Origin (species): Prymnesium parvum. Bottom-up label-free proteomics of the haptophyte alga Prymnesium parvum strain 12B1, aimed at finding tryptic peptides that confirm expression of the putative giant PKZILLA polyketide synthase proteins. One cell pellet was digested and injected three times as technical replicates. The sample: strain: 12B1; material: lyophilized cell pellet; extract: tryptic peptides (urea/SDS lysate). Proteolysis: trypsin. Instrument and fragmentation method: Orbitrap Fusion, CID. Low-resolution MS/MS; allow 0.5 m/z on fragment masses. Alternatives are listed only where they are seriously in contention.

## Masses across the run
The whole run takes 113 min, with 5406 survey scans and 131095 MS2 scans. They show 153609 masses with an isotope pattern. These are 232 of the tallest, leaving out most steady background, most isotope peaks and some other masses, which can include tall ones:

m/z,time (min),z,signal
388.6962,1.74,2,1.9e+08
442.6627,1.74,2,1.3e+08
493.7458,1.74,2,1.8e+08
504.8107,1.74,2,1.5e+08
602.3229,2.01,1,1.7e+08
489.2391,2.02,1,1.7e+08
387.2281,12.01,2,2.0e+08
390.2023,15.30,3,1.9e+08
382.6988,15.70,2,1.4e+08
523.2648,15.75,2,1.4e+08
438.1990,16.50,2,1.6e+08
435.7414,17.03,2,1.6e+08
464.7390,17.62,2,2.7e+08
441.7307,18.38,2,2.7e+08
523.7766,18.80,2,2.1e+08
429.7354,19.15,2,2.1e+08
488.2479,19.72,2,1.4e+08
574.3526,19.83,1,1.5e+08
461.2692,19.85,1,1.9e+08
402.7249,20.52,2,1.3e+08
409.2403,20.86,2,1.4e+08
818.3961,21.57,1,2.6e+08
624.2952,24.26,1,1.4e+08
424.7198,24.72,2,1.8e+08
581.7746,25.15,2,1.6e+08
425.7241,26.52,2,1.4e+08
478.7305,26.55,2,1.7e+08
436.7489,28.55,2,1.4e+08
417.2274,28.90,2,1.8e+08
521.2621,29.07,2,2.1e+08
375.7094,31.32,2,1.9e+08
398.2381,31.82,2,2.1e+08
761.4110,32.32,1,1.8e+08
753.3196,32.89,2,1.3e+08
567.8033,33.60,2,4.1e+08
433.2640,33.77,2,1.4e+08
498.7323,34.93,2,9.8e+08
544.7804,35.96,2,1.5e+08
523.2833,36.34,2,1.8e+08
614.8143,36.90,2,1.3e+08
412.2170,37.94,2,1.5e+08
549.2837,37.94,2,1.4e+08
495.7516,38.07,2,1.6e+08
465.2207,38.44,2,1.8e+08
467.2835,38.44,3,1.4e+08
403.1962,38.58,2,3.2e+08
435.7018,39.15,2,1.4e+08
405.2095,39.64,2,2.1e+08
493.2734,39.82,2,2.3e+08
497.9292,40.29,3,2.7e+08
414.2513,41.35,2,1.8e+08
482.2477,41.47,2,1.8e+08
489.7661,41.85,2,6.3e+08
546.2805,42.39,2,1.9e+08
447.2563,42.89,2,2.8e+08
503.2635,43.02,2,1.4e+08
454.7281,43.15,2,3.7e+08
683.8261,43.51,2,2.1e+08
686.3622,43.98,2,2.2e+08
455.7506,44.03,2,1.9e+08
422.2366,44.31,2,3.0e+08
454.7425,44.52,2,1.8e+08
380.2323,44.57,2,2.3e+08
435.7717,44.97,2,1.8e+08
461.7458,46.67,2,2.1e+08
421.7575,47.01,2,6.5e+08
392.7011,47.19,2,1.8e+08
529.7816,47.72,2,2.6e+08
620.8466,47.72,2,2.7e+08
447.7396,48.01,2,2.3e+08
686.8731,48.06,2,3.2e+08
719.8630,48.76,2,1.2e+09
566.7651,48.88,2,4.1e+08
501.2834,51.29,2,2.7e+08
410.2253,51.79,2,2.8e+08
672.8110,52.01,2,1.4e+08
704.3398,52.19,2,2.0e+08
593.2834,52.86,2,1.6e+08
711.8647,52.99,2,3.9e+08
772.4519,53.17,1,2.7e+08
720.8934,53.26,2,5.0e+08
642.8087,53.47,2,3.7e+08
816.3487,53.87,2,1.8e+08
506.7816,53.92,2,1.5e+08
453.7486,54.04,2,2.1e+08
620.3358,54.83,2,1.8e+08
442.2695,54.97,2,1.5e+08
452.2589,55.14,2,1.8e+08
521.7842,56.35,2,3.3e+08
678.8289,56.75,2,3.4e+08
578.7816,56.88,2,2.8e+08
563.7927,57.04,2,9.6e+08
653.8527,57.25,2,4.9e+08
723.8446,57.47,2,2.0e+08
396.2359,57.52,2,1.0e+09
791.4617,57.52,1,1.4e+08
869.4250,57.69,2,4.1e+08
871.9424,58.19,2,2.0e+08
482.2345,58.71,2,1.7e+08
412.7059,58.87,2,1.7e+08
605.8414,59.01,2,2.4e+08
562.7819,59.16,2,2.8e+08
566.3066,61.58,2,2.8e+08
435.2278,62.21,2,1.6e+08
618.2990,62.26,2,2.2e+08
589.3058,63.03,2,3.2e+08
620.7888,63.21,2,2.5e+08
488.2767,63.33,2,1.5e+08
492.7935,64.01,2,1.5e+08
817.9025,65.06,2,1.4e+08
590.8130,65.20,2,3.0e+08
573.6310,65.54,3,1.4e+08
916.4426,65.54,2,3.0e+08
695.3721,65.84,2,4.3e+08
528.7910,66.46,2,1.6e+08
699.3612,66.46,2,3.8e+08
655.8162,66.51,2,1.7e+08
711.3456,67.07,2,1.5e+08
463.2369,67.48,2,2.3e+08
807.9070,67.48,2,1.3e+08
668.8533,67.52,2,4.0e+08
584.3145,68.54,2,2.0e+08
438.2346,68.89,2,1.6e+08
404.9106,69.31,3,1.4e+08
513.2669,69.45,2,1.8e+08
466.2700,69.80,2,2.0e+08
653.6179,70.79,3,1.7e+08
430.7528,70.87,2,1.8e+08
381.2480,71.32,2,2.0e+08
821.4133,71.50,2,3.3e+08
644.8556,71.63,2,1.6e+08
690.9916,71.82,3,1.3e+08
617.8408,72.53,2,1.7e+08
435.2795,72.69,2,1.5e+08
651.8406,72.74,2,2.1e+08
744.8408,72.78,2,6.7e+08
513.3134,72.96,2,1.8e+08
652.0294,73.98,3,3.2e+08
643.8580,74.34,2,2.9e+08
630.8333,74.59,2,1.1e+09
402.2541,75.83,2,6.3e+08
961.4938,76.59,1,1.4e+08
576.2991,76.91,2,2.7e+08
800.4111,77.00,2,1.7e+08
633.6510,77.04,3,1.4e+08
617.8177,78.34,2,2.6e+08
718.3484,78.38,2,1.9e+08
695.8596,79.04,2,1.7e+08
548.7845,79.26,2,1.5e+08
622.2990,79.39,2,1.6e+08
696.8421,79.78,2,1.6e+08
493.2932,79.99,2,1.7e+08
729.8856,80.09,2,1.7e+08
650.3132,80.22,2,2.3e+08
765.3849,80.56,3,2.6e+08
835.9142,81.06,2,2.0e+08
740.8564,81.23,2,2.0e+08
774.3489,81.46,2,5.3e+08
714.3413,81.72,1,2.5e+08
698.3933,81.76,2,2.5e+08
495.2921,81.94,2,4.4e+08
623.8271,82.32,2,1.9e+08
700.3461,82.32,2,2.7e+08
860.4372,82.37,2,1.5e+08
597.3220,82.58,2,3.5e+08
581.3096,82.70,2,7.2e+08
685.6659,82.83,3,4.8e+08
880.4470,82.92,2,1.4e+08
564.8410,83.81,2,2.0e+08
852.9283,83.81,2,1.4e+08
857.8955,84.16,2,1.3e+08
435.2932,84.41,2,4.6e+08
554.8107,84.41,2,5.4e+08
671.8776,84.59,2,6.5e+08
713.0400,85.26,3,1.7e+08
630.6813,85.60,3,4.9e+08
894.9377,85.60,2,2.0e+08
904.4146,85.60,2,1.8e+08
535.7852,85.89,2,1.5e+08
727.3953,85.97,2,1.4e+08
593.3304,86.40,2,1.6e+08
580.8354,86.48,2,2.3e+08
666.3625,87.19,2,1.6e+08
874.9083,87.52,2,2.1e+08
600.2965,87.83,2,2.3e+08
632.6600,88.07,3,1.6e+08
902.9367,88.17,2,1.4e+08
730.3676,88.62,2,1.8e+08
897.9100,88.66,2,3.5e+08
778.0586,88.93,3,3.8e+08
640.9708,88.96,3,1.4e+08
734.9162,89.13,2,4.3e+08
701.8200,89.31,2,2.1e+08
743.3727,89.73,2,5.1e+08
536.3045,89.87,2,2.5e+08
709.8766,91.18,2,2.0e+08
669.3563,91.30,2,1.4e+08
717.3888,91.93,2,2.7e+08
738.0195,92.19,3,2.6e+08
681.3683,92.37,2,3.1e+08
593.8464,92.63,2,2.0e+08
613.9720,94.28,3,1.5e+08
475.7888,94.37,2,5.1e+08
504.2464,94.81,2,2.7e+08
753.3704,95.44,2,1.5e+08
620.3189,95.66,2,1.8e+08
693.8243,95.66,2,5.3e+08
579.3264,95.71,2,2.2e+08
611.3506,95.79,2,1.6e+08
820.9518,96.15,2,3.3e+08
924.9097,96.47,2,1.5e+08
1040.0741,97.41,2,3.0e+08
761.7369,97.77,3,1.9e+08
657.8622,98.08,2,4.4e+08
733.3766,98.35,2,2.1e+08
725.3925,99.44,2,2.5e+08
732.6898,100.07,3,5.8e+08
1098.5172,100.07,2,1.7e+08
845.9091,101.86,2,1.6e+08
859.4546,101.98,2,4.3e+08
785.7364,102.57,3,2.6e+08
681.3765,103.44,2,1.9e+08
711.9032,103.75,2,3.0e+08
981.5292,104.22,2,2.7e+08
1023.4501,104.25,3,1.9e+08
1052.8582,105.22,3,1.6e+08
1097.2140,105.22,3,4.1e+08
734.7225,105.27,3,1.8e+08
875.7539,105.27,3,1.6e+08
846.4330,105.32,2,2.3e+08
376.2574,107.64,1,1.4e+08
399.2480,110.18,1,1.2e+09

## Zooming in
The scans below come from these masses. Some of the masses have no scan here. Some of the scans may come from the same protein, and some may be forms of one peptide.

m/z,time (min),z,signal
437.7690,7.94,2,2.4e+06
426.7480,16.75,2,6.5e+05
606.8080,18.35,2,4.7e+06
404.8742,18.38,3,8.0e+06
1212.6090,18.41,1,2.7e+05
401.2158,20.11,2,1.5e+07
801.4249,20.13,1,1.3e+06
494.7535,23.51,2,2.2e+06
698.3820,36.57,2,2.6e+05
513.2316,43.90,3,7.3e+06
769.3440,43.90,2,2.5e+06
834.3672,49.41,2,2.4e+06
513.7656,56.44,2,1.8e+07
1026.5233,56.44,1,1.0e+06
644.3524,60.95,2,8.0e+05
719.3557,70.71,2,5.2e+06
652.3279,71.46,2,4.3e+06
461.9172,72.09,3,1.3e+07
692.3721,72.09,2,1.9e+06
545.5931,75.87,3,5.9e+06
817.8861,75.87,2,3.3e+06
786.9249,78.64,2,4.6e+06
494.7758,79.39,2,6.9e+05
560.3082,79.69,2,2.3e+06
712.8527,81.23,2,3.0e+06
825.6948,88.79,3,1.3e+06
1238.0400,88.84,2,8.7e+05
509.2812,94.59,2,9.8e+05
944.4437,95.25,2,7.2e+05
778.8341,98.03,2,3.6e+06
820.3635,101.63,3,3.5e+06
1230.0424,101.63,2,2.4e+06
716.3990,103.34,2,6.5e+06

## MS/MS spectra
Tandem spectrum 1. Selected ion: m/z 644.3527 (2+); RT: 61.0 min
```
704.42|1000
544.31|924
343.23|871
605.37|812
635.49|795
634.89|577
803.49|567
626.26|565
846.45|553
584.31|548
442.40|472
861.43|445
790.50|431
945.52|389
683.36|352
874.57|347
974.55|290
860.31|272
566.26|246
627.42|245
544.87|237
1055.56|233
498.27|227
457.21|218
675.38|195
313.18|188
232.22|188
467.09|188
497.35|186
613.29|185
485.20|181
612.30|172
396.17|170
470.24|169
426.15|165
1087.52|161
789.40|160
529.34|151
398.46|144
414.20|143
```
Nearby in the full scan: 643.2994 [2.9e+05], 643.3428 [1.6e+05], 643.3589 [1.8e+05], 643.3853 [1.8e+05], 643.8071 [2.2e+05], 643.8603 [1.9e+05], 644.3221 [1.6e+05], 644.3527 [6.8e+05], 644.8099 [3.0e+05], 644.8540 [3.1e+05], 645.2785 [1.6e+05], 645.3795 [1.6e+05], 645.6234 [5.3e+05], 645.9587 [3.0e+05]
Assigned peaks:
343.23 → y3 +PAR
442.40 → y4 +V
605.37 → y5 +Y
704.42 → y6 +V
803.49 → y7 +V
874.57 → y8 +A
945.52 → y9 +A
1087.52 → y11 +AA
544.31 → y11^2+
414.20 → b5
485.20 → b6 +A
584.31 → b7 +V
683.36 → b8 +V
846.45 → b9 +Y
396.17 → b5-H2O
566.26 → b7-H2O
457.21 → a6
635.49 → precursor-H2O^2+
Best candidate: EAAAAAVVYVPAR (almost certain)

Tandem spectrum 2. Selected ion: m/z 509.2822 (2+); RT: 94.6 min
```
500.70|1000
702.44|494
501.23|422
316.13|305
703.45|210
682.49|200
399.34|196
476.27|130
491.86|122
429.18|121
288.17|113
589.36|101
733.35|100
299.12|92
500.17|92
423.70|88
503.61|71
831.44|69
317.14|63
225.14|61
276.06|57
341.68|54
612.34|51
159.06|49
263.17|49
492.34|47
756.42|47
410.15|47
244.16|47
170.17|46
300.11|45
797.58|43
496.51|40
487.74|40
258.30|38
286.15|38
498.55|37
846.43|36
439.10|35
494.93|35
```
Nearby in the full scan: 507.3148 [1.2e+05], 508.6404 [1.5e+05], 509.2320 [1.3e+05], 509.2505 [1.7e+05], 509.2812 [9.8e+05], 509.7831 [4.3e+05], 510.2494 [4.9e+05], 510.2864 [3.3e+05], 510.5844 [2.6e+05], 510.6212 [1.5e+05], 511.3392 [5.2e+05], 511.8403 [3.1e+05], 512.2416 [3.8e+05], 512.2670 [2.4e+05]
Assigned peaks:
276.06 → y2 +EK
476.27 → y4 +SL
589.36 → y5 +L
702.44 → y6 +L
831.44 → y7 +E
316.13 → b2 +WE
429.18 → b3 +L
299.12 → b2-NH3
612.34 → b5-NH3
288.17 → a2
500.70 → precursor-H2O^2+
501.23 → precursor-NH3^2+
703.45 → y6 isotope
Best candidate: WELLSLEK (almost certain)

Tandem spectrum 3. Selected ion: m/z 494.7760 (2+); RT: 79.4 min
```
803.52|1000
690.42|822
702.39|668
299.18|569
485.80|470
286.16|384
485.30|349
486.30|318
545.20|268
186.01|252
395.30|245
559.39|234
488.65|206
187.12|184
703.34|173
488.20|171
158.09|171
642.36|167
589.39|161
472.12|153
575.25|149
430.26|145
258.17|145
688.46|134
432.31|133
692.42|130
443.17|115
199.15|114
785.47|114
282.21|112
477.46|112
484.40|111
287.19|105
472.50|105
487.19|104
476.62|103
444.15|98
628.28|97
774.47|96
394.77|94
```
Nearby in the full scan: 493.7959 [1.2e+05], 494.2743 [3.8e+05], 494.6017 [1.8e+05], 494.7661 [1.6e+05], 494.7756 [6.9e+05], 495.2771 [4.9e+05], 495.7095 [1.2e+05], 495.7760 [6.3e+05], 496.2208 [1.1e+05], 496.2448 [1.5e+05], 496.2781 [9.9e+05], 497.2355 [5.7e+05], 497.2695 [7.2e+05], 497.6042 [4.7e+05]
Assigned peaks:
559.39 → y5
690.42 → y6 +M
803.52 → y7 +L
186.01 → b2 +NA
299.18 → b3 +L
785.47 → y7-H2O
282.21 → b3-NH3
158.09 → a2
430.26 → b4 or y4
485.80 → precursor-H2O^2+
Best candidate: NALMEIGLK (almost certain)

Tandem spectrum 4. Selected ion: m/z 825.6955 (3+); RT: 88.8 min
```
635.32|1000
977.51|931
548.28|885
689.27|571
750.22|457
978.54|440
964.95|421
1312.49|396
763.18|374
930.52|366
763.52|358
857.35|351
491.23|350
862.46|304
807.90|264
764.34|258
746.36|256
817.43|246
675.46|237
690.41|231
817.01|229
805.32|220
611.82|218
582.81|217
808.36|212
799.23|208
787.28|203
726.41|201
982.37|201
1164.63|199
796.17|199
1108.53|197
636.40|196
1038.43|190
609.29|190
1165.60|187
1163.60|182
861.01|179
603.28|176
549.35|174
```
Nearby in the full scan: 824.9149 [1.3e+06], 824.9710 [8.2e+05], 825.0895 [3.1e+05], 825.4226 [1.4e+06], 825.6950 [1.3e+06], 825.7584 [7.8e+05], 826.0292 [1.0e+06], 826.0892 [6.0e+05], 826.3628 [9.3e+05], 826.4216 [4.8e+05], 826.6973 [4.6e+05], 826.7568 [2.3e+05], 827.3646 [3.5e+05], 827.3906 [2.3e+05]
Assigned peaks:
491.23 → y4
548.28 → y5 +G
635.32 → y6 +S
763.18 → y7 +Q
862.46 → y8 +V
977.51 → y9 +D
1163.60 → y10 +W
805.32 → b8
1312.49 → b12
750.22 → b13^2+ +W
857.35 → b15^2+ +DV
746.36 → y7-NH3
787.28 → b8-H2O
549.35 → y5 isotope
636.40 → y6 isotope
978.54 → y9 isotope
Best candidate: ILTSSGDMSC[Carbamidomethyl]M[Oxidation]LWDVQSGSQEK (more likely than not); alternatively ILTSSGDM[Oxidation]SC[Carbamidomethyl]MLWDVQSGSQEK (less likely)
Same sequence; the site is what is uncertain.

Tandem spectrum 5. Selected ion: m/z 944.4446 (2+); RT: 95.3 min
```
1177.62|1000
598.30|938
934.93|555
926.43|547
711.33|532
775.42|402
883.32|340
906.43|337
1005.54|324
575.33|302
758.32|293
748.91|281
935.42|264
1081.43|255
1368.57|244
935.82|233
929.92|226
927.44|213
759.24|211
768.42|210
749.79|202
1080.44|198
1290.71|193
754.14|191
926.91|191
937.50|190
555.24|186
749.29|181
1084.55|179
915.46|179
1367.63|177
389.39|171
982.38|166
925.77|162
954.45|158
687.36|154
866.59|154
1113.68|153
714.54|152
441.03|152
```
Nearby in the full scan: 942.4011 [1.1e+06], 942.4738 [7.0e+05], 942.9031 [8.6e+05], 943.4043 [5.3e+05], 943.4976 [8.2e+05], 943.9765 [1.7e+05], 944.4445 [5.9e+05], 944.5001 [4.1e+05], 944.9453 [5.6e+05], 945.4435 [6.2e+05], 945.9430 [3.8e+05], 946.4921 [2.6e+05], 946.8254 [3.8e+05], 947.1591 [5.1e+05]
Assigned peaks:
389.39 → y5
575.33 → y7 +SV
775.42 → y9 +SI
906.43 → y10 +M
1005.54 → y11 +V
1177.62 → y13 +GD
1290.71 → y14 +I
714.54 → y15^2+ +H
598.30 → b5
711.33 → b6 +I
768.42 → b7 +G
883.32 → b8 +D
982.38 → b9 +V
954.45 → a9
935.42 → precursor-H2O^2+
Best candidate: [Gln->pyro-Glu]-QYADHIGDVMSISVAGGGK (almost certain)

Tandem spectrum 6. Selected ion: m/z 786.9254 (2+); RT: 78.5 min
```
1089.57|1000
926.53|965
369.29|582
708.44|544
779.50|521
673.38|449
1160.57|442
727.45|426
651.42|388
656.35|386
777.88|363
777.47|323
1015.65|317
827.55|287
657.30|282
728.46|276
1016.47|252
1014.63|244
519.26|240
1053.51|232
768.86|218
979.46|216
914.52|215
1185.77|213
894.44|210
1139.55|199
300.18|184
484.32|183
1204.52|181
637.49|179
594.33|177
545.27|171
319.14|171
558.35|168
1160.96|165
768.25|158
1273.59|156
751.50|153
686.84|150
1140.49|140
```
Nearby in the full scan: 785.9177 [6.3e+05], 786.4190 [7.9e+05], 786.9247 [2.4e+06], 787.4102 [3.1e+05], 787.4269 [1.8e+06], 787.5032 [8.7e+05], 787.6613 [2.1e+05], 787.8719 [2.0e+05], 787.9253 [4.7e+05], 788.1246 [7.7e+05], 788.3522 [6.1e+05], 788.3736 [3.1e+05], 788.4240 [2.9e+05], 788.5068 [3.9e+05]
Assigned peaks:
319.14 → y3 +SGR
519.26 → y5 +SI
656.35 → y6 +H
727.45 → y7 +A
1014.63 → y10 +TSV
1139.55 → b11
369.29 → b3-H2O
777.88 → precursor-NH3^2+
1140.49 → b11 isotope
Best candidate: ILC[Carbamidomethyl]GITSVAHSISGR picked at isotope +2 (more likely than not)

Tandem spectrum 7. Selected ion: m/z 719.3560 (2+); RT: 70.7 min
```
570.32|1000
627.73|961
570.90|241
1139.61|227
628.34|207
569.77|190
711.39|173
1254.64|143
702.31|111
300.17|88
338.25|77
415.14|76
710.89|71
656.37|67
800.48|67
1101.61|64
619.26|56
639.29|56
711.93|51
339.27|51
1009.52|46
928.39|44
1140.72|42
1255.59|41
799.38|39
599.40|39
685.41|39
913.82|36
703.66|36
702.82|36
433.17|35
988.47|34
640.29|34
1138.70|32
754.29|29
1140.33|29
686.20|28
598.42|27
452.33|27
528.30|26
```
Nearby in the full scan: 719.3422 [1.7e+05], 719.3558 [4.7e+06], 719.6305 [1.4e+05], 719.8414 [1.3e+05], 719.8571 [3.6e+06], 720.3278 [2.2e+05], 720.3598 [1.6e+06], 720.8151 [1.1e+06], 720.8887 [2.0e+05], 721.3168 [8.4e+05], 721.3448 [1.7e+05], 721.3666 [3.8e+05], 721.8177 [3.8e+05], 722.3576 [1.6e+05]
Assigned peaks: no ion series assigned
Best candidate: no reliable match

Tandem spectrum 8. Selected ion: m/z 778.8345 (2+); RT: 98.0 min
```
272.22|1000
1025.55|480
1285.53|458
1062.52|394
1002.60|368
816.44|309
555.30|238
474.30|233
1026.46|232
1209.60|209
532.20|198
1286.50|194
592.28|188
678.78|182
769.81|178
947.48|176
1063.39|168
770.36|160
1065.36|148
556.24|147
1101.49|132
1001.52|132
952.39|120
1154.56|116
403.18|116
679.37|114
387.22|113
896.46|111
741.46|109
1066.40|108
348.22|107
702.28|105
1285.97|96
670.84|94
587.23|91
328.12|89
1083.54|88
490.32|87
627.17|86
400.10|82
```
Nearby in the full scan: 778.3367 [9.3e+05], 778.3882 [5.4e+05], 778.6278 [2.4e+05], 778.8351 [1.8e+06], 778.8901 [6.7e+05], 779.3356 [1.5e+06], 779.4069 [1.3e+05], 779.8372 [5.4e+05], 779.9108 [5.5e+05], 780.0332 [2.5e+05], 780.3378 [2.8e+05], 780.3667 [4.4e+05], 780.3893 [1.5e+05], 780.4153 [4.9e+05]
Assigned peaks:
272.22 → y2 +PR
387.22 → y3 +D
474.30 → y4 +S
587.23 → y5 +L
702.28 → y6 +D
816.44 → y7 +N
947.48 → y8 +M
1062.52 → y9 +D
1209.60 → y10 +F
678.78 → y11^2+ +F
348.22 → b3 +EAF
741.46 → b6 +FDM
1083.54 → b9 +NDL
1285.53 → b11 +SD
592.28 → b5-H2O
952.39 → b8-H2O
769.81 → precursor-H2O^2+
1063.39 → y9 isotope
Best candidate: EAFFDMNDLSDPR (almost certain)

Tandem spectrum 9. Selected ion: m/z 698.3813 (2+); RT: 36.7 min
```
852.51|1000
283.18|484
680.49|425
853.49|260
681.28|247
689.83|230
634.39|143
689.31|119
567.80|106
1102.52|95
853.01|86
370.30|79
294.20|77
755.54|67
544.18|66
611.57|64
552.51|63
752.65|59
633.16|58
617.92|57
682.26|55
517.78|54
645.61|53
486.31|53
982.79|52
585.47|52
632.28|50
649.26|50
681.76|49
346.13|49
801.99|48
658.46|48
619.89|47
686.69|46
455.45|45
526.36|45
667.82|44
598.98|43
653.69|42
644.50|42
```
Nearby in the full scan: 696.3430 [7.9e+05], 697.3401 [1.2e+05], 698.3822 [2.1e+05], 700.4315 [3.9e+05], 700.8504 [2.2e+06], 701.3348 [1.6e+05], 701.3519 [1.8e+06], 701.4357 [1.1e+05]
Assigned peaks:
294.20 → y2 +FK
658.46 → y6
755.54 → y7 +P
852.51 → y8 +P
567.80 → y11^2+ +PGK
611.57 → y12^2+ +S
1102.52 → b12
526.36 → b6-H2O
689.31 → precursor-H2O^2+
Best candidate: SSSPGKPPPPAVFK (highly likely)

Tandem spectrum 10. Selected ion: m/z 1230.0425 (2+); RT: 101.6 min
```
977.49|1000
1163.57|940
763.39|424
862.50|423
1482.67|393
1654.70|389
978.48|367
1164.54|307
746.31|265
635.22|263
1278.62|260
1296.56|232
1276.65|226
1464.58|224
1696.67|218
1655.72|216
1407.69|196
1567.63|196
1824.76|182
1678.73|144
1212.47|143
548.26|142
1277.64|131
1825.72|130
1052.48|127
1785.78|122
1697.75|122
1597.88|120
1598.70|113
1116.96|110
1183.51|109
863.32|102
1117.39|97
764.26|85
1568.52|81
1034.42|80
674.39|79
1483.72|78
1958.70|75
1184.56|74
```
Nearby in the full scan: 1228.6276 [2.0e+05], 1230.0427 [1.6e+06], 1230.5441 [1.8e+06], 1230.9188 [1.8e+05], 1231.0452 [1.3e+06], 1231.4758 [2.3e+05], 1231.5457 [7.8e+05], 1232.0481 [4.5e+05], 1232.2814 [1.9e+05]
Assigned peaks:
548.26 → y5
635.22 → y6 +S
763.39 → y7 +Q
862.50 → y8 +V
977.49 → y9 +D
1163.57 → y10 +W
1276.65 → y11 +L
1407.69 → y12 +M
1567.63 → y13 +C[Carbamidomethyl]
1654.70 → y14 +S
1785.78 → y15 +M
1116.96 → y20^2+
674.39 → b7
1052.48 → b10 +MSC[Carbamidomethyl]
1183.51 → b11 +M
1296.56 → b12 +L
1482.67 → b13 +W
1696.67 → b15 +DV
1824.76 → b16 +Q
746.31 → y7-NH3
1034.42 → b10-H2O
1278.62 → b12-H2O
1464.58 → b13-H2O
1678.73 → b15-H2O
764.26 → y7 isotope
863.32 → y8 isotope
978.48 → y9 isotope
1164.54 → y10 isotope
1184.56 → b11 isotope
1277.64 → y11 isotope
1483.72 → b13 isotope
1568.52 → y13 isotope
1655.72 → y14 isotope
1697.75 → b15 isotope
1825.72 → b16 isotope
Best candidate: ILTSSGDMSC[Carbamidomethyl]MLWDVQSGSQEK (almost certain)

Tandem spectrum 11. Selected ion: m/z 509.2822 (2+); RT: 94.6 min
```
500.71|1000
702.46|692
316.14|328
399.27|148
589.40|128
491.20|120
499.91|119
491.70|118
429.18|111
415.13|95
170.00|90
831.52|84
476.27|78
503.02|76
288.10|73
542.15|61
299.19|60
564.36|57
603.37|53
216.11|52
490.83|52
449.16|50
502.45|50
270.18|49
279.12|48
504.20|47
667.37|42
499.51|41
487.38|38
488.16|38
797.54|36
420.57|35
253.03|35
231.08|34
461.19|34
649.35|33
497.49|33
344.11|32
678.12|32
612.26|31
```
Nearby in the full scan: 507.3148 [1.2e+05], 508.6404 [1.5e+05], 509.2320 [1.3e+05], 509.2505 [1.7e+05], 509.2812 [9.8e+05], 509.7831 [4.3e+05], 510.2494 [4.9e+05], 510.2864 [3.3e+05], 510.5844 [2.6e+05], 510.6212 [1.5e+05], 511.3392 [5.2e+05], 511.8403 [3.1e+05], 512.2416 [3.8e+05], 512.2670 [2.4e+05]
Same precursor as scan 2 and at about the same time. Recurring here: scan 2's b2, b3, y4, y5, y6 and y7.
Assigned peaks:
476.27 → y4
589.40 → y5 +L
702.46 → y6 +L
831.52 → y7 +E
316.14 → b2 +WE
429.18 → b3 +L
288.10 → a2
500.71 → precursor-H2O^2+
Best candidate: WELLSLEK (almost certain)

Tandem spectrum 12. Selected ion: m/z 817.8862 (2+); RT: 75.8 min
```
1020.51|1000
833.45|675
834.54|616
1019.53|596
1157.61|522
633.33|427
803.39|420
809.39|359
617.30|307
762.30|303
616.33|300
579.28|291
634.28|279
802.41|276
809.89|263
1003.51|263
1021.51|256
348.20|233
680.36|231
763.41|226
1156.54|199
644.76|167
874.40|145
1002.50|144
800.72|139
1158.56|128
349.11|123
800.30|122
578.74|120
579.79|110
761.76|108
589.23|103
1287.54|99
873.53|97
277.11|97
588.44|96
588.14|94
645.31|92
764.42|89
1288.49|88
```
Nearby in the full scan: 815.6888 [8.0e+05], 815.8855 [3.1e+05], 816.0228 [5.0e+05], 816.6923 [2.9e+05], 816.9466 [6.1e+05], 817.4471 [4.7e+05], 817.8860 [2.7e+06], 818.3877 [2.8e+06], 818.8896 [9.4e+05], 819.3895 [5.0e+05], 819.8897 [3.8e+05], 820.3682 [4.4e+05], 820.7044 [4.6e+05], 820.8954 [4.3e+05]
Assigned peaks:
633.33 → y6
762.30 → y7 +E
833.45 → y8 +A
1019.53 → y9 +W
1156.54 → y10 +H
1287.54 → y11 +M
277.11 → b2 +IY
348.20 → b3 +A
616.33 → b5 +MH
802.41 → b6 +W
873.53 → b7 +A
1002.50 → b8 +E
1288.49 → y11 isotope
Best candidate: IYAMHWAEGNLSSR (almost certain)

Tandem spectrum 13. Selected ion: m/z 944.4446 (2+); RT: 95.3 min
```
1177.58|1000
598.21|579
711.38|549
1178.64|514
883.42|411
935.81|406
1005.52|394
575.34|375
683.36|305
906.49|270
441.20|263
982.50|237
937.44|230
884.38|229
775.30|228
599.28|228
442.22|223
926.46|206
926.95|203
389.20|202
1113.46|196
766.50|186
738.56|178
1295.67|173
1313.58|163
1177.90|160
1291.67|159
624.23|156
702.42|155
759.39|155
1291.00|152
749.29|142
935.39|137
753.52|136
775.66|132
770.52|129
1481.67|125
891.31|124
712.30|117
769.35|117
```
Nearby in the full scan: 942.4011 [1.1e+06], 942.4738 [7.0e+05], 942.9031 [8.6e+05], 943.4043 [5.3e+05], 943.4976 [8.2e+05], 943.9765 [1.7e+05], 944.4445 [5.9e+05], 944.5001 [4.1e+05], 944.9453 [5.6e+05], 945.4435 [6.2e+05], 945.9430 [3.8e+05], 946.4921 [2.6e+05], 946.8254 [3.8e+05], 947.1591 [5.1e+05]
The same precursor as scan 5 and at about the same time. Recurring here: scan 5's b8, b9, y5, y7, y9, y10, y11 and y13.
Assigned peaks:
389.20 → y5
575.34 → y7 +SV
775.30 → y9 +SI
906.49 → y10 +M
1005.52 → y11 +V
1177.58 → y13 +GD
598.21 → b5
711.38 → b6 +I
883.42 → b8 +GD
982.50 → b9 +V
1113.46 → b10 +M
1313.58 → b12 +SI
1295.67 → b12-H2O
1481.67 → b14-H2O
683.36 → a6
935.81 → precursor-H2O^2+
599.28 → b5 isotope
712.30 → b6 isotope
884.38 → b8 isotope
Best candidate: [Gln->pyro-Glu]-QYADHIGDVMSISVAGGGK (highly likely)

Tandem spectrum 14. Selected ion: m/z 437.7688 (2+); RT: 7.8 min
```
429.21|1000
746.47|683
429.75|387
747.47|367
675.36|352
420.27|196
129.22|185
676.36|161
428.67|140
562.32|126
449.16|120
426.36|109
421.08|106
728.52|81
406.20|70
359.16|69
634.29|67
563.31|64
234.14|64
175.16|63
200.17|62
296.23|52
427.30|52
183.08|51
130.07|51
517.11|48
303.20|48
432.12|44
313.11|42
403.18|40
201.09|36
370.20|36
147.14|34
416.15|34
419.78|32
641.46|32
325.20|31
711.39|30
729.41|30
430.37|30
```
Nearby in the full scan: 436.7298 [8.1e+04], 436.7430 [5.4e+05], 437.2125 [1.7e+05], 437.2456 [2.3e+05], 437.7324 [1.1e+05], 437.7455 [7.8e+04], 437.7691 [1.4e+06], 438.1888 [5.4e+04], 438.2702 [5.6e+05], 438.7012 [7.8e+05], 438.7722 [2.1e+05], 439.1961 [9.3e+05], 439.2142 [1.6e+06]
Assigned peaks:
147.14 → y1 +K
234.14 → y2 +S
449.16 → y4 +SQ
562.32 → y5 +L
675.36 → y6 +L
746.47 → y7 +A
200.17 → b2 +KA
313.11 → b3 +L
426.36 → b4 +L
641.46 → b6 +SQ
728.52 → b7 +S
129.22 → y1-H2O
183.08 → b2-NH3
296.23 → b3-NH3
711.39 → b7-NH3
429.21 → precursor-H2O^2+
429.75 → precursor-NH3^2+
676.36 → y6 isotope
747.47 → y7 isotope
Best candidate: KALLSQSK (almost certain)

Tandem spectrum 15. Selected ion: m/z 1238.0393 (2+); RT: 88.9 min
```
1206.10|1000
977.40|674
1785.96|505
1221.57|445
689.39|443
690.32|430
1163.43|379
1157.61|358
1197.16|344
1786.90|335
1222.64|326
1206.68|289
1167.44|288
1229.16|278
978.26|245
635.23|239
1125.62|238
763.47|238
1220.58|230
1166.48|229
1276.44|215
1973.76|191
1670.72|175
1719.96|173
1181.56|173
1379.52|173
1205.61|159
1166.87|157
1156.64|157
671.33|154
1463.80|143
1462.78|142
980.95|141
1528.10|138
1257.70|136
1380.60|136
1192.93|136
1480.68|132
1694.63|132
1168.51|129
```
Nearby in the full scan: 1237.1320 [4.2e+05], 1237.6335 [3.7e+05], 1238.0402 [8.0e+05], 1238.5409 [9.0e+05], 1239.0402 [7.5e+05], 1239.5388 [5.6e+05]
Relative to scan 10, the neutral mass is about 15.99 Da heavier. The peaks in common include scan 10's y6, y7, y9, y10 and y11. Moved by the same mass: that scan's y14 to 1670.72.
Assigned peaks:
635.23 → y6
763.47 → y7 +Q
977.40 → y9 +DV
1163.43 → y10 +W
1276.44 → y11 +L
1670.72 → y14 +SC[Carbamidomethyl]M[Oxidation]
1973.76 → y17 +GDM
1480.68 → b13-H2O
1694.63 → b15-H2O
1181.56 → y21^2+ or b11-H2O
1229.16 → precursor-H2O^2+
978.26 → y9 isotope
Best candidate: ILTSSGDMSC[Carbamidomethyl]M[Oxidation]LWDVQSGSQEK (highly likely)

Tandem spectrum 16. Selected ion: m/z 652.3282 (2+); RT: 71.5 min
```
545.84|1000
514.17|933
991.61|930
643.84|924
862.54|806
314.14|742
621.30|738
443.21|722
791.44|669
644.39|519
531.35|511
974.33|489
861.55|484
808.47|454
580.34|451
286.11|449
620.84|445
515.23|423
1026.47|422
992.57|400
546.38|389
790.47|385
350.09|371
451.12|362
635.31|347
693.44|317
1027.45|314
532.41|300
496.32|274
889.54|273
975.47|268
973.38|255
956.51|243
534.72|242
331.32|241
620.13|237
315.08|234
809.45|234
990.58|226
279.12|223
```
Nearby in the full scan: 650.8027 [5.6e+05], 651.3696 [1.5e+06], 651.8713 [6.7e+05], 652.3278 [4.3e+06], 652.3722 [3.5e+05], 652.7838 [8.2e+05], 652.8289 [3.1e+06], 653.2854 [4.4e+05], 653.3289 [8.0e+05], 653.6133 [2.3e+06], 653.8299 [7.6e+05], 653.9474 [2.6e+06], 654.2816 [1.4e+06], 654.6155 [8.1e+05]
Assigned peaks:
331.32 → y3 +IAK
531.35 → y5 +AE
790.47 → y7 +MK
861.55 → y8 +A
990.58 → y9 +E
314.14 → b3 +[Acetyl]-GDV
443.21 → b4 +E
514.17 → b5 +A
973.38 → b9
956.51 → b9-NH3
286.11 → a3
515.23 → b5 isotope
Best candidate: [Acetyl]-GDVEAMKAEIAK (highly likely)

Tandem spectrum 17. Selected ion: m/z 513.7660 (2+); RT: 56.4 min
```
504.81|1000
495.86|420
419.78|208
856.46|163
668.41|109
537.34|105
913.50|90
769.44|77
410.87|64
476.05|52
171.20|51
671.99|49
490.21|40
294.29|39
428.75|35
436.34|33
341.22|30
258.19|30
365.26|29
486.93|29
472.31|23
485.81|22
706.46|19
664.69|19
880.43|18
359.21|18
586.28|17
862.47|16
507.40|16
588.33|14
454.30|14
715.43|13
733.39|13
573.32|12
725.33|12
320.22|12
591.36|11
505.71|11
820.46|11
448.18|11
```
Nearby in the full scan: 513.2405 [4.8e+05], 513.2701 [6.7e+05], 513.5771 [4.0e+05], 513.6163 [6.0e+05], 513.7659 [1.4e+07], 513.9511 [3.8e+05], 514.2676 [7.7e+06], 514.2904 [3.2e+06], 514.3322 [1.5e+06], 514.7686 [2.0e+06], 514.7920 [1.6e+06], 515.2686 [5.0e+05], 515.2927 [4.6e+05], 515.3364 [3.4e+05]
Assigned peaks:
294.29 → y2 +FK
365.26 → y3 +A
436.34 → y4 +A
537.34 → y5 +T
668.41 → y6 +M
769.44 → y7 +T
856.46 → y8 +S
428.75 → y8^2+
913.50 → y9 +G
171.20 → b2 +LG
258.19 → b3 +S
490.21 → b5 +TM
591.36 → b6 +T
733.39 → b8 +AA
880.43 → b9 +F
419.78 → y8-H2O^2+
341.22 → b4-H2O
472.31 → b5-H2O
504.81 → precursor-H2O^2+
Best candidate: LGSTMTAAFK (almost certain)

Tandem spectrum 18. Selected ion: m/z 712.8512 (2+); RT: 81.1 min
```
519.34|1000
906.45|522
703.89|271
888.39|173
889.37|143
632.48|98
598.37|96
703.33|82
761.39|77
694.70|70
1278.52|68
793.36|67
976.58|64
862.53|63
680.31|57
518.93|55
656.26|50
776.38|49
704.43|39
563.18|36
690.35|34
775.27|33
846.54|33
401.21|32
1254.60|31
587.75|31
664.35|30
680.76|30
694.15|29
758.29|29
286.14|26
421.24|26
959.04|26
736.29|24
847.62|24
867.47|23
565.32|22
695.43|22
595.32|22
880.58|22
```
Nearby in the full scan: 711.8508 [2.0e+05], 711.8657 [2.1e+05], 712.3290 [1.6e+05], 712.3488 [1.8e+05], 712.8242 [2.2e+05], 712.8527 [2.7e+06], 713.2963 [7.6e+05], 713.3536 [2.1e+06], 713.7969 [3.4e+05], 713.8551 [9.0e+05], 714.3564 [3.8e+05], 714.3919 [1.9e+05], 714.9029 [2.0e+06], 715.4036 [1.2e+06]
Assigned peaks:
519.34 → y4
632.48 → y5 +I
761.39 → y6 +E
862.53 → y7 +T
976.58 → y8 +N
1254.60 → y10 +DY
286.14 → b3 +GID
563.18 → b5 +YN
664.35 → b6 +T
793.36 → b7 +E
906.45 → b8 +I
1278.52 → b11 +PFQ
775.27 → b7-H2O
776.38 → b7-NH3
888.39 → b8-H2O
421.24 → a4
703.89 → precursor-H2O^2+
Best candidate: GIDYNTEIPFQK (almost certain)

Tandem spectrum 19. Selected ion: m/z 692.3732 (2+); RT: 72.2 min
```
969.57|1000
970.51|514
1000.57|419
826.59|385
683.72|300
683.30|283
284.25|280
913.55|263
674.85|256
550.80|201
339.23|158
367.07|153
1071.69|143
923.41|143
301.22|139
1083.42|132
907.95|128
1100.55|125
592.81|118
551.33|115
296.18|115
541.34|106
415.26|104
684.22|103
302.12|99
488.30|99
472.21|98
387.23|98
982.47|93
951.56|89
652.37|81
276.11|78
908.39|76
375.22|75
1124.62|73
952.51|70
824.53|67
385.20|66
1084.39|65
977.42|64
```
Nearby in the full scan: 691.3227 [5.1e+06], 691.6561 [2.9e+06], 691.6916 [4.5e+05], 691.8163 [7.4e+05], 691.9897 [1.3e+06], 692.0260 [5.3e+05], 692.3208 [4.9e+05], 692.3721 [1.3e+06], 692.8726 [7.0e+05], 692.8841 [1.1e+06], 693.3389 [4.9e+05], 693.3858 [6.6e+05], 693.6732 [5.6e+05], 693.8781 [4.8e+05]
Assigned peaks:
301.22 → y3 +PGK
652.37 → y6 +IHT
969.57 → y9 +PGY
1100.55 → y10 +M
550.80 → y10^2+
284.25 → b3 +IGI
415.26 → b4 +M
982.47 → b9
385.20 → y4-NH3
951.56 → y9-H2O
551.33 → b6-H2O
387.23 → a4
541.34 → a6
683.72 → precursor-H2O^2+
970.51 → y9 isotope
Best candidate: IGIMPGYIHTPGK (highly likely)

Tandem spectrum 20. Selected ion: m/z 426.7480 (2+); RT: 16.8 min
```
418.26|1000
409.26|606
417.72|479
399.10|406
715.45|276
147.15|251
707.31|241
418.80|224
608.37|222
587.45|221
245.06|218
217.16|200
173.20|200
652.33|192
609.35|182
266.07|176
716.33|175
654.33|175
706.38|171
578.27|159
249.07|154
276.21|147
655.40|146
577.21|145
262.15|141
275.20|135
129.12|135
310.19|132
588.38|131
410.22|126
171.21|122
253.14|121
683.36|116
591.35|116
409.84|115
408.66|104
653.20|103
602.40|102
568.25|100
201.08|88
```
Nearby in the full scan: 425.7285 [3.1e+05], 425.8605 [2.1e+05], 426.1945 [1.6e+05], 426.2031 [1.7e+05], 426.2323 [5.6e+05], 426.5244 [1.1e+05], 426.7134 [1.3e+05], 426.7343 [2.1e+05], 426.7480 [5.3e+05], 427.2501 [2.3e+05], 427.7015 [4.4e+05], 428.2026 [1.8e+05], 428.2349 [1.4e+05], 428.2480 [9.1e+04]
Assigned peaks:
147.15 → y1 +K
262.15 → y2 +D
587.45 → y5 +VLL
715.45 → y6 +Q
266.07 → b2 +HQ
591.35 → b5 +VLL
706.38 → b6 +D
129.12 → y1-H2O
249.07 → b2-NH3
417.72 → precursor-H2O^2+
Best candidate: HQVLLDK (almost certain)

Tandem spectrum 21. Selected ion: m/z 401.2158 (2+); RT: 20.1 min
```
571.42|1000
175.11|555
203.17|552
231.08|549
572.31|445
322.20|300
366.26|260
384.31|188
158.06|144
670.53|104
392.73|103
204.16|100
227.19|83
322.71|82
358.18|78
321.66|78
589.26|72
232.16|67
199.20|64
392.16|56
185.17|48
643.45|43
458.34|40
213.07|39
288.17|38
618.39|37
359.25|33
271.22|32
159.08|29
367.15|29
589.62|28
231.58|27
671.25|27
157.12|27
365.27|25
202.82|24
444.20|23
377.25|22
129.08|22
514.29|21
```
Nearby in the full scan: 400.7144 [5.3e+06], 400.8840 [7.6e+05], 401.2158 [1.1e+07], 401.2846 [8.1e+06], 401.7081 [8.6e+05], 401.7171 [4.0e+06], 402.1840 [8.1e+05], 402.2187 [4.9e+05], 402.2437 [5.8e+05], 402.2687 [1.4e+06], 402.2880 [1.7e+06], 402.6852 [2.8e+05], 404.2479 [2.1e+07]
Assigned peaks:
358.18 → y3 +NPK
514.29 → y5 +GV
571.42 → y6 +G
670.53 → y7 +V
231.08 → b2 +MV
288.17 → b3 +G
444.20 → b5 +GV
129.08 → y1-H2O
227.19 → y2-NH3
213.07 → b2-H2O
203.17 → a2
572.31 → y6 isotope
Best candidate: MVGGVNPK (highly likely)

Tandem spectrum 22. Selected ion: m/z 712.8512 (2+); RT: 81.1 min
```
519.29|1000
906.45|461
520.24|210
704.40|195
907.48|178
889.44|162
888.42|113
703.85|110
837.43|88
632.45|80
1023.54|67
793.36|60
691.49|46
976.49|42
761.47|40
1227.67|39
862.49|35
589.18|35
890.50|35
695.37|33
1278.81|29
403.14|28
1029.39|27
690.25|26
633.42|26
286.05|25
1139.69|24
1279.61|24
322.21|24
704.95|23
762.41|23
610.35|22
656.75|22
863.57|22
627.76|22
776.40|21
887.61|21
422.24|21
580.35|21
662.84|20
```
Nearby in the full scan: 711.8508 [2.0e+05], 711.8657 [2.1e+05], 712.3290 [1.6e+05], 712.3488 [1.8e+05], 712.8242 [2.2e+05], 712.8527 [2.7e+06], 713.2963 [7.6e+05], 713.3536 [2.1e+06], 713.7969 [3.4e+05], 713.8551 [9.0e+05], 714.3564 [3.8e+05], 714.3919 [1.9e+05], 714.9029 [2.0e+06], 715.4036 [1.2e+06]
The same precursor as scan 18 and at about the same time. Recurring here: that scan's b3, b7, b8, y4, y5, y6, y7 and y8.
Assigned peaks:
422.24 → y3 +FQK
519.29 → y4 +P
632.45 → y5 +I
761.47 → y6 +E
862.49 → y7 +T
976.49 → y8 +N
1139.69 → y9 +Y
627.76 → y10^2+ +D
286.05 → b3 +GID
793.36 → b7
906.45 → b8 +I
776.40 → b7-NH3
888.42 → b8-H2O
889.44 → b8-NH3
703.85 → precursor-H2O^2+
520.24 → y4 isotope
633.42 → y5 isotope
762.41 → y6 isotope
863.57 → y7 isotope
890.50 → b8-NH3 isotope
907.48 → b8 isotope
Best candidate: GIDYNTEIPFQK (almost certain)

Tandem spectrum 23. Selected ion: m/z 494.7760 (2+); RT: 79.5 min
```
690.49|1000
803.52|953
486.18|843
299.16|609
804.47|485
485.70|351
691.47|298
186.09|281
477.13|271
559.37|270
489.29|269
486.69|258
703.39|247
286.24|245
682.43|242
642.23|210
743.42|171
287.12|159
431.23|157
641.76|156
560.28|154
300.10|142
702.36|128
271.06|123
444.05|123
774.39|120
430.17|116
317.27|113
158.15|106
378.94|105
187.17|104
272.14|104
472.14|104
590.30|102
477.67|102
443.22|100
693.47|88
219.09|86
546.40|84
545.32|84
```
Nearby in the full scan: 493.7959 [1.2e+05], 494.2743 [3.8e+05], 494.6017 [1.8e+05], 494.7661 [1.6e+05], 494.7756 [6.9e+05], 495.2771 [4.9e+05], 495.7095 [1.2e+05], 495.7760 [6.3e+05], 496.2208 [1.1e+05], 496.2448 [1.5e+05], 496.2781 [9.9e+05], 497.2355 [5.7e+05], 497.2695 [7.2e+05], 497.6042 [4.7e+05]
Same precursor as scan 3 and at about the same time. Shared peaks include that scan's b2, b3, y5, y6 and y7.
Assigned peaks:
317.27 → y3 +GLK
559.37 → y5 +EI
690.49 → y6 +M
803.52 → y7 +L
186.09 → b2 +NA
299.16 → b3 +L
430.17 → b4 +M
158.15 → a2
486.18 → precursor-H2O^2+
691.47 → y6 isotope
804.47 → y7 isotope
Best candidate: NALMEIGLK (almost certain)

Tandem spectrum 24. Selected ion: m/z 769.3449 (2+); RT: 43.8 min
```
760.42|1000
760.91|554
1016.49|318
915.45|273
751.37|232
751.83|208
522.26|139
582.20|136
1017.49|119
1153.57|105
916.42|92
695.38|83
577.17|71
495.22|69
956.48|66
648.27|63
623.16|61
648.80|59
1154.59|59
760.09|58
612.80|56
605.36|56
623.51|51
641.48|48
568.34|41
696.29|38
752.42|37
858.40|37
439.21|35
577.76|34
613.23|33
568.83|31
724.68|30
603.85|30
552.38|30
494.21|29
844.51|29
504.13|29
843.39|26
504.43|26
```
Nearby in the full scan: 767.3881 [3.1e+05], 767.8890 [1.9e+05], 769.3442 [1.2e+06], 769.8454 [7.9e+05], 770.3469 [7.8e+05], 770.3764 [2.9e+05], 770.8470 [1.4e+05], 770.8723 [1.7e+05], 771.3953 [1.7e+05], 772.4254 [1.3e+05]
Assigned peaks:
495.22 → y3 +C[Carbamidomethyl]C[Carbamidomethyl]R
582.20 → y4 +S
695.38 → y5 +L
858.40 → y6 +Y
915.45 → y7 +G
1016.49 → y8 +T
1153.57 → y9 +H
612.80 → y10^2+ +A
522.26 → b5
623.51 → b6 +T
843.39 → b8 +GY
956.48 → b9 +L
504.43 → b5-H2O
605.36 → b6-H2O
760.42 → precursor-H2O^2+
696.29 → y5 isotope
916.42 → y7 isotope
1017.49 → y8 isotope
1154.59 → y9 isotope
Best candidate: ELAAHTGYLSC[Carbamidomethyl]C[Carbamidomethyl]R (almost certain)

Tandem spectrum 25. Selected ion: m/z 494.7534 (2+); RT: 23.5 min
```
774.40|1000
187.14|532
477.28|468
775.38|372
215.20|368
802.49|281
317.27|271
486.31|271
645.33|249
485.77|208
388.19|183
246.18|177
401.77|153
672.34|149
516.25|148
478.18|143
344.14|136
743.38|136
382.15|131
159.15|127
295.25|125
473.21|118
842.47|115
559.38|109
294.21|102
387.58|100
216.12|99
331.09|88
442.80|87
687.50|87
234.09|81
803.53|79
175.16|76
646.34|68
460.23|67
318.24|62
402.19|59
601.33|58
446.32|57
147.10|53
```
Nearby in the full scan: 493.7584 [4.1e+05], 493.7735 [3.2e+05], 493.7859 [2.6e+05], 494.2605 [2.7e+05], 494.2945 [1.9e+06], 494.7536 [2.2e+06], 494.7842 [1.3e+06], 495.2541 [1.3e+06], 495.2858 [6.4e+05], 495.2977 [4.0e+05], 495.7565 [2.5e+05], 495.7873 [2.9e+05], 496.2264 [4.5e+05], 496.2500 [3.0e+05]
Assigned peaks:
175.16 → y1 +R
246.18 → y2 +A
317.27 → y3 +A
388.19 → y4 +A
516.25 → y5 +Q
645.33 → y6 +E
774.40 → y7 +E
215.20 → b2 +TL
344.14 → b3 +E
473.21 → b4 +E
601.33 → b5 +Q
672.34 → b6 +A
743.38 → b7 +A
187.14 → a2
485.77 → precursor-H2O^2+
646.34 → y6 isotope
775.38 → y7 isotope
Best candidate: TLEEQAAAR (almost certain)

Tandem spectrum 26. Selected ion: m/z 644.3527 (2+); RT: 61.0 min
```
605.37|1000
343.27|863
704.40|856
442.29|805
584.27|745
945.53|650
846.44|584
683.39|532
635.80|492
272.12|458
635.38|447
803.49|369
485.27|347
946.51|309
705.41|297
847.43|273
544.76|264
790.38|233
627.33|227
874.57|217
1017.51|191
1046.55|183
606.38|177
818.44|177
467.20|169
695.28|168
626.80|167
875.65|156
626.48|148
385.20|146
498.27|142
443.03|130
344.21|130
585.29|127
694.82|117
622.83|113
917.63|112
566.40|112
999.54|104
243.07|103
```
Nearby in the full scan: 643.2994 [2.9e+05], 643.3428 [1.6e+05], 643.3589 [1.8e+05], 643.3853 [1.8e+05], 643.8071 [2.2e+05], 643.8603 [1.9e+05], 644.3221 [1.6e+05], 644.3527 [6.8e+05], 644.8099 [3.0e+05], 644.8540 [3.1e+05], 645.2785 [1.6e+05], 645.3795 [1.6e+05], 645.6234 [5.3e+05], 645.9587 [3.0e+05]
The same precursor as scan 1 and at about the same time. Shared peaks include scan 1's b9, y3, y4, y5, y6, y7, y8 and y9.
Assigned peaks:
343.27 → y3 +PAR
442.29 → y4 +V
605.37 → y5 +Y
704.40 → y6 +V
803.49 → y7 +V
874.57 → y8 +A
945.53 → y9 +A
272.12 → b3 +EAA
485.27 → b6 +AAA
584.27 → b7 +V
683.39 → b8 +V
846.44 → b9 +Y
999.54 → y10-NH3
467.20 → b6-H2O
566.40 → b7-H2O
818.44 → a9
635.80 → precursor-H2O^2+
585.29 → b7 isotope
606.38 → y5 isotope
705.41 → y6 isotope
847.43 → b9 isotope
875.65 → y8 isotope
946.51 → y9 isotope
Best candidate: EAAAAAVVYVPAR (almost certain)

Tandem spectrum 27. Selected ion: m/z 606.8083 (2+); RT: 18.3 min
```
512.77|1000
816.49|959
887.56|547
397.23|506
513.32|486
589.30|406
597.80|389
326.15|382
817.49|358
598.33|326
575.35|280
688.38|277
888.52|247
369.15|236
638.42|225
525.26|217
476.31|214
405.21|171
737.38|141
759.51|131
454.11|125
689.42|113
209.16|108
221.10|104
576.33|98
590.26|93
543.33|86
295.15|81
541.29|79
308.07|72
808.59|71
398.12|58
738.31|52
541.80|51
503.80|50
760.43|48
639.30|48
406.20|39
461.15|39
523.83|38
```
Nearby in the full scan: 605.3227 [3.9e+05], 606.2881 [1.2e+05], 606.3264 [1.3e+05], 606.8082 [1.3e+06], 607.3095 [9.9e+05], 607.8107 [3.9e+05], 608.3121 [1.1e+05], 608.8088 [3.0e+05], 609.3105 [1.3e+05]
Assigned peaks:
405.21 → y5
476.31 → y6 +A
575.35 → y7 +V
688.38 → y8 +I
759.51 → y9 +A
816.49 → y10 +G
887.56 → y11 +A
512.77 → y12^2+ +H
541.29 → y13^2+ +G
326.15 → b3 +MGH
397.23 → b4 +A
454.11 → b5 +G
525.26 → b6 +A
638.42 → b7 +I
737.38 → b8 +V
808.59 → b9 +A
503.80 → y12-H2O^2+
308.07 → b3-H2O
369.15 → a4 or b8^2+
597.80 → precursor-H2O^2+
398.12 → b4 isotope
406.20 → y5 isotope
576.33 → y7 isotope
639.30 → b7 isotope
689.42 → y8 isotope
738.31 → b8 isotope
760.43 → y9 isotope
817.49 → y10 isotope
888.52 → y11 isotope
Best candidate: MGHAGAIVAGGSGK (almost certain)

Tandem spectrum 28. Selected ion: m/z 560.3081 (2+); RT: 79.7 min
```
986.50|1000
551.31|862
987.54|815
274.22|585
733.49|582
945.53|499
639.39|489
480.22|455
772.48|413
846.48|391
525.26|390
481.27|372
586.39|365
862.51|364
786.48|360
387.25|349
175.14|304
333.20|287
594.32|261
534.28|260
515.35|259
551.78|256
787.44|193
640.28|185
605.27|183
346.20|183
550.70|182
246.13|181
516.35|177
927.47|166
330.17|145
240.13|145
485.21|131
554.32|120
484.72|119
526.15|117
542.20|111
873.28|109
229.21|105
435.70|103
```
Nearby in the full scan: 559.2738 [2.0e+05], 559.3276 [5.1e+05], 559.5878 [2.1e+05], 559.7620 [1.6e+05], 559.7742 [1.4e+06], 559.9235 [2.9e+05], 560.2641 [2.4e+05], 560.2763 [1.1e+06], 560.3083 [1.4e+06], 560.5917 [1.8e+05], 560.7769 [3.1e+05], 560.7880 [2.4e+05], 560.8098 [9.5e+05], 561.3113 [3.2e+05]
Assigned peaks:
175.14 → y1 +R
274.22 → y2 +V
515.35 → y4 +QL
586.39 → y5 +A
733.49 → y6 +F
862.51 → y7 +E
534.28 → b5
605.27 → b6 +A
846.48 → b8 +QL
945.53 → b9 +V
240.13 → b3-H2O
927.47 → b9-H2O
387.25 → y3 or b4
551.31 → precursor-H2O^2+
Best candidate: GTVEFAQLVR (almost certain)

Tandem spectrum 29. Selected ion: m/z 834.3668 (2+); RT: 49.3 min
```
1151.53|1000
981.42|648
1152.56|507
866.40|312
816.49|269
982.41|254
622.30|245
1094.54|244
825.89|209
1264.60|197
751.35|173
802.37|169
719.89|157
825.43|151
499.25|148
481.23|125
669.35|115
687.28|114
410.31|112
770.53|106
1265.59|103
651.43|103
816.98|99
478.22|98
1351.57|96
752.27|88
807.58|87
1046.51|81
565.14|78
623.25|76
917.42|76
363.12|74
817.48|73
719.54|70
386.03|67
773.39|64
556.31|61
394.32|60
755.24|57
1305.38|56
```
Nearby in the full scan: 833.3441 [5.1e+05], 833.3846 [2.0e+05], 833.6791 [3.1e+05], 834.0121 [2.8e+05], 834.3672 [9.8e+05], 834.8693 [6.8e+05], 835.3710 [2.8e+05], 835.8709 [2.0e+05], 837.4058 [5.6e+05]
Assigned peaks:
363.12 → y3 +STR
478.22 → y4 +D
565.14 → y5 +S
622.30 → y6 +G
751.35 → y7 +E
866.40 → y8 +D
981.42 → y9 +D
1094.54 → y10 +L
1151.53 → y11 +G
1264.60 → y12 +L
1351.57 → y13 +S
719.89 → y14^2+ +S
755.24 → y15^2+ +A
687.28 → b8
802.37 → b9 +D
917.42 → b10 +D
1046.51 → b11 +E
499.25 → b6-H2O
556.31 → b7-H2O
669.35 → b8-H2O
825.43 → precursor-H2O^2+
623.25 → y6 isotope
752.27 → y7 isotope
982.41 → y9 isotope
1152.56 → y11 isotope
1265.59 → y12 isotope
Best candidate: ASASSLGLDDEGSDSTR (almost certain)

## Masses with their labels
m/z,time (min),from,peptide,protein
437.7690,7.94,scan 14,KALLSQSK,"Succinate--CoA ligase [ADP-forming] subunit alpha, mitochondrial (A0AB34J7W1)"
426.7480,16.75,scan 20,HQVLLDK,Cell division cycle 5-like protein (A0AB34K070)
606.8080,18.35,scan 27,MGHAGAIVAGGSGK,"Succinate--CoA ligase [ADP-forming] subunit alpha, mitochondrial (A0AB34J7W1)"
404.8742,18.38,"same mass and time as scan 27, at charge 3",MGHAGAIVAGGSGK,"Succinate--CoA ligase [ADP-forming] subunit alpha, mitochondrial (A0AB34J7W1)"
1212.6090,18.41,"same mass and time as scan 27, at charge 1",MGHAGAIVAGGSGK,"Succinate--CoA ligase [ADP-forming] subunit alpha, mitochondrial (A0AB34J7W1)"
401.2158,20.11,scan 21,MVGGVNPK,"Succinate--CoA ligase [ADP-forming] subunit alpha, mitochondrial (A0AB34J7W1)"
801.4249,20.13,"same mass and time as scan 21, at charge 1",MVGGVNPK,"Succinate--CoA ligase [ADP-forming] subunit alpha, mitochondrial (A0AB34J7W1)"
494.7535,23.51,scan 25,TLEEQAAAR,Cell division cycle 5-like protein (A0AB34K070)
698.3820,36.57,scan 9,SSSPGKPPPPAVFK,"Succinate--CoA ligase [ADP-forming] subunit alpha, mitochondrial (A0AB34J7W1)"
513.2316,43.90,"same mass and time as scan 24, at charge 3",ELAAHTGYLSC[Carbamidomethyl]C[Carbamidomethyl]R,Guanine nucleotide-binding protein subunit beta (A0AB34J882)
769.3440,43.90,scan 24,ELAAHTGYLSC[Carbamidomethyl]C[Carbamidomethyl]R,Guanine nucleotide-binding protein subunit beta (A0AB34J882)
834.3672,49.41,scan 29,ASASSLGLDDEGSDSTR,Cell division cycle 5-like protein (A0AB34K070)
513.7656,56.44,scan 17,LGSTMTAAFK,"Succinate--CoA ligase [ADP-forming] subunit alpha, mitochondrial (A0AB34J7W1)"
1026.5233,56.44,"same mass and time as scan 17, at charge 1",LGSTMTAAFK,"Succinate--CoA ligase [ADP-forming] subunit alpha, mitochondrial (A0AB34J7W1)"
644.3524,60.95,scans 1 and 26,EAAAAAVVYVPAR,Cell division cycle 5-like protein (A0AB34K070)
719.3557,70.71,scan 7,unassigned,-
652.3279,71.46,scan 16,[Acetyl]-GDVEAMKAEIAK,Guanine nucleotide-binding protein subunit beta (A0AB34J882)
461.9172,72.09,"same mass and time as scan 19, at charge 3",IGIMPGYIHTPGK,"Succinate--CoA ligase [ADP-forming] subunit alpha, mitochondrial (A0AB34J7W1)"
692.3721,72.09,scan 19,IGIMPGYIHTPGK,"Succinate--CoA ligase [ADP-forming] subunit alpha, mitochondrial (A0AB34J7W1)"
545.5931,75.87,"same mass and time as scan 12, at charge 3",IYAMHWAEGNLSSR,Guanine nucleotide-binding protein subunit beta (A0AB34J882)
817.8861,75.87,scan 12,IYAMHWAEGNLSSR,Guanine nucleotide-binding protein subunit beta (A0AB34J882)
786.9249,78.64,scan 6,ILC[Carbamidomethyl]GITSVAHSISGR picked at isotope +2 (uncertain),"Guanine nucleotide-binding protein subunit beta (A0AB34J882), if the peptide is right"
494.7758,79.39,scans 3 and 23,NALMEIGLK,Nucleotide-diphospho-sugar transferase domain-containing protein (A0AB34JWW4)
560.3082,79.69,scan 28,GTVEFAQLVR,Nucleotide-diphospho-sugar transferase domain-containing protein (A0AB34JWW4)
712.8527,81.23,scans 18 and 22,GIDYNTEIPFQK,Cell division cycle 5-like protein (A0AB34K070)
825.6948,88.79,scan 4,ILTSSGDMSC[Carbamidomethyl]M[Oxidation]LWDVQSGSQEK (site uncertain),Guanine nucleotide-binding protein subunit beta (A0AB34J882)
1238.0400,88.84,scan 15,ILTSSGDMSC[Carbamidomethyl]M[Oxidation]LWDVQSGSQEK,Guanine nucleotide-binding protein subunit beta (A0AB34J882)
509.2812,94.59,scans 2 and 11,WELLSLEK,Nucleotide-diphospho-sugar transferase domain-containing protein (A0AB34JWW4)
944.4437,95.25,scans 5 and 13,[Gln->pyro-Glu]-QYADHIGDVMSISVAGGGK,Guanine nucleotide-binding protein subunit beta (A0AB34J882)
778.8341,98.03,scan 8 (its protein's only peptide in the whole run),EAFFDMNDLSDPR,Rubredoxin-like domain-containing protein (A0AB34JNY6) (rests on one peptide)
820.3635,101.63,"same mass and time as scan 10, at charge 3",ILTSSGDMSC[Carbamidomethyl]MLWDVQSGSQEK,Guanine nucleotide-binding protein subunit beta (A0AB34J882)
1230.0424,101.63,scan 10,ILTSSGDMSC[Carbamidomethyl]MLWDVQSGSQEK,Guanine nucleotide-binding protein subunit beta (A0AB34J882)
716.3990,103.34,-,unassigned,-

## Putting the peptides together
- Scans 1, 18, 20, 22, 25, 26 and 29: 5 peptides of Cell division cycle 5-like protein (AB1Y20_020707, A0AB34K070). These scans cover residues 206-217, 320-336, 643-655, 720-726 and 778-786 of its 788 residues.
- Scans 2, 3, 11, 23 and 28: 3 peptides of Nucleotide-diphospho-sugar transferase domain-containing protein (AB1Y20_020431, A0AB34JWW4). These scans cover residues 74-82, 192-201 and 372-379 of its 496 residues.
- Scans 4, 5, 10, 12, 13, 15, 16 and 24: 5 peptides of Guanine nucleotide-binding protein subunit beta (AB1Y20_002127, A0AB34J882). These scans cover residues 2-13, 51-64, 134-146 and 153-193 of its 336 residues. Scan 6 may belong here too.
- Scans 9, 14, 17, 19, 21 and 27: 6 peptides of Succinate--CoA ligase [ADP-forming] subunit alpha, mitochondrial (AB1Y20_003995, A0AB34J7W1). These scans cover residues 2-15, 43-50, 118-125, 144-156, 255-268 and 290-299 of its 304 residues.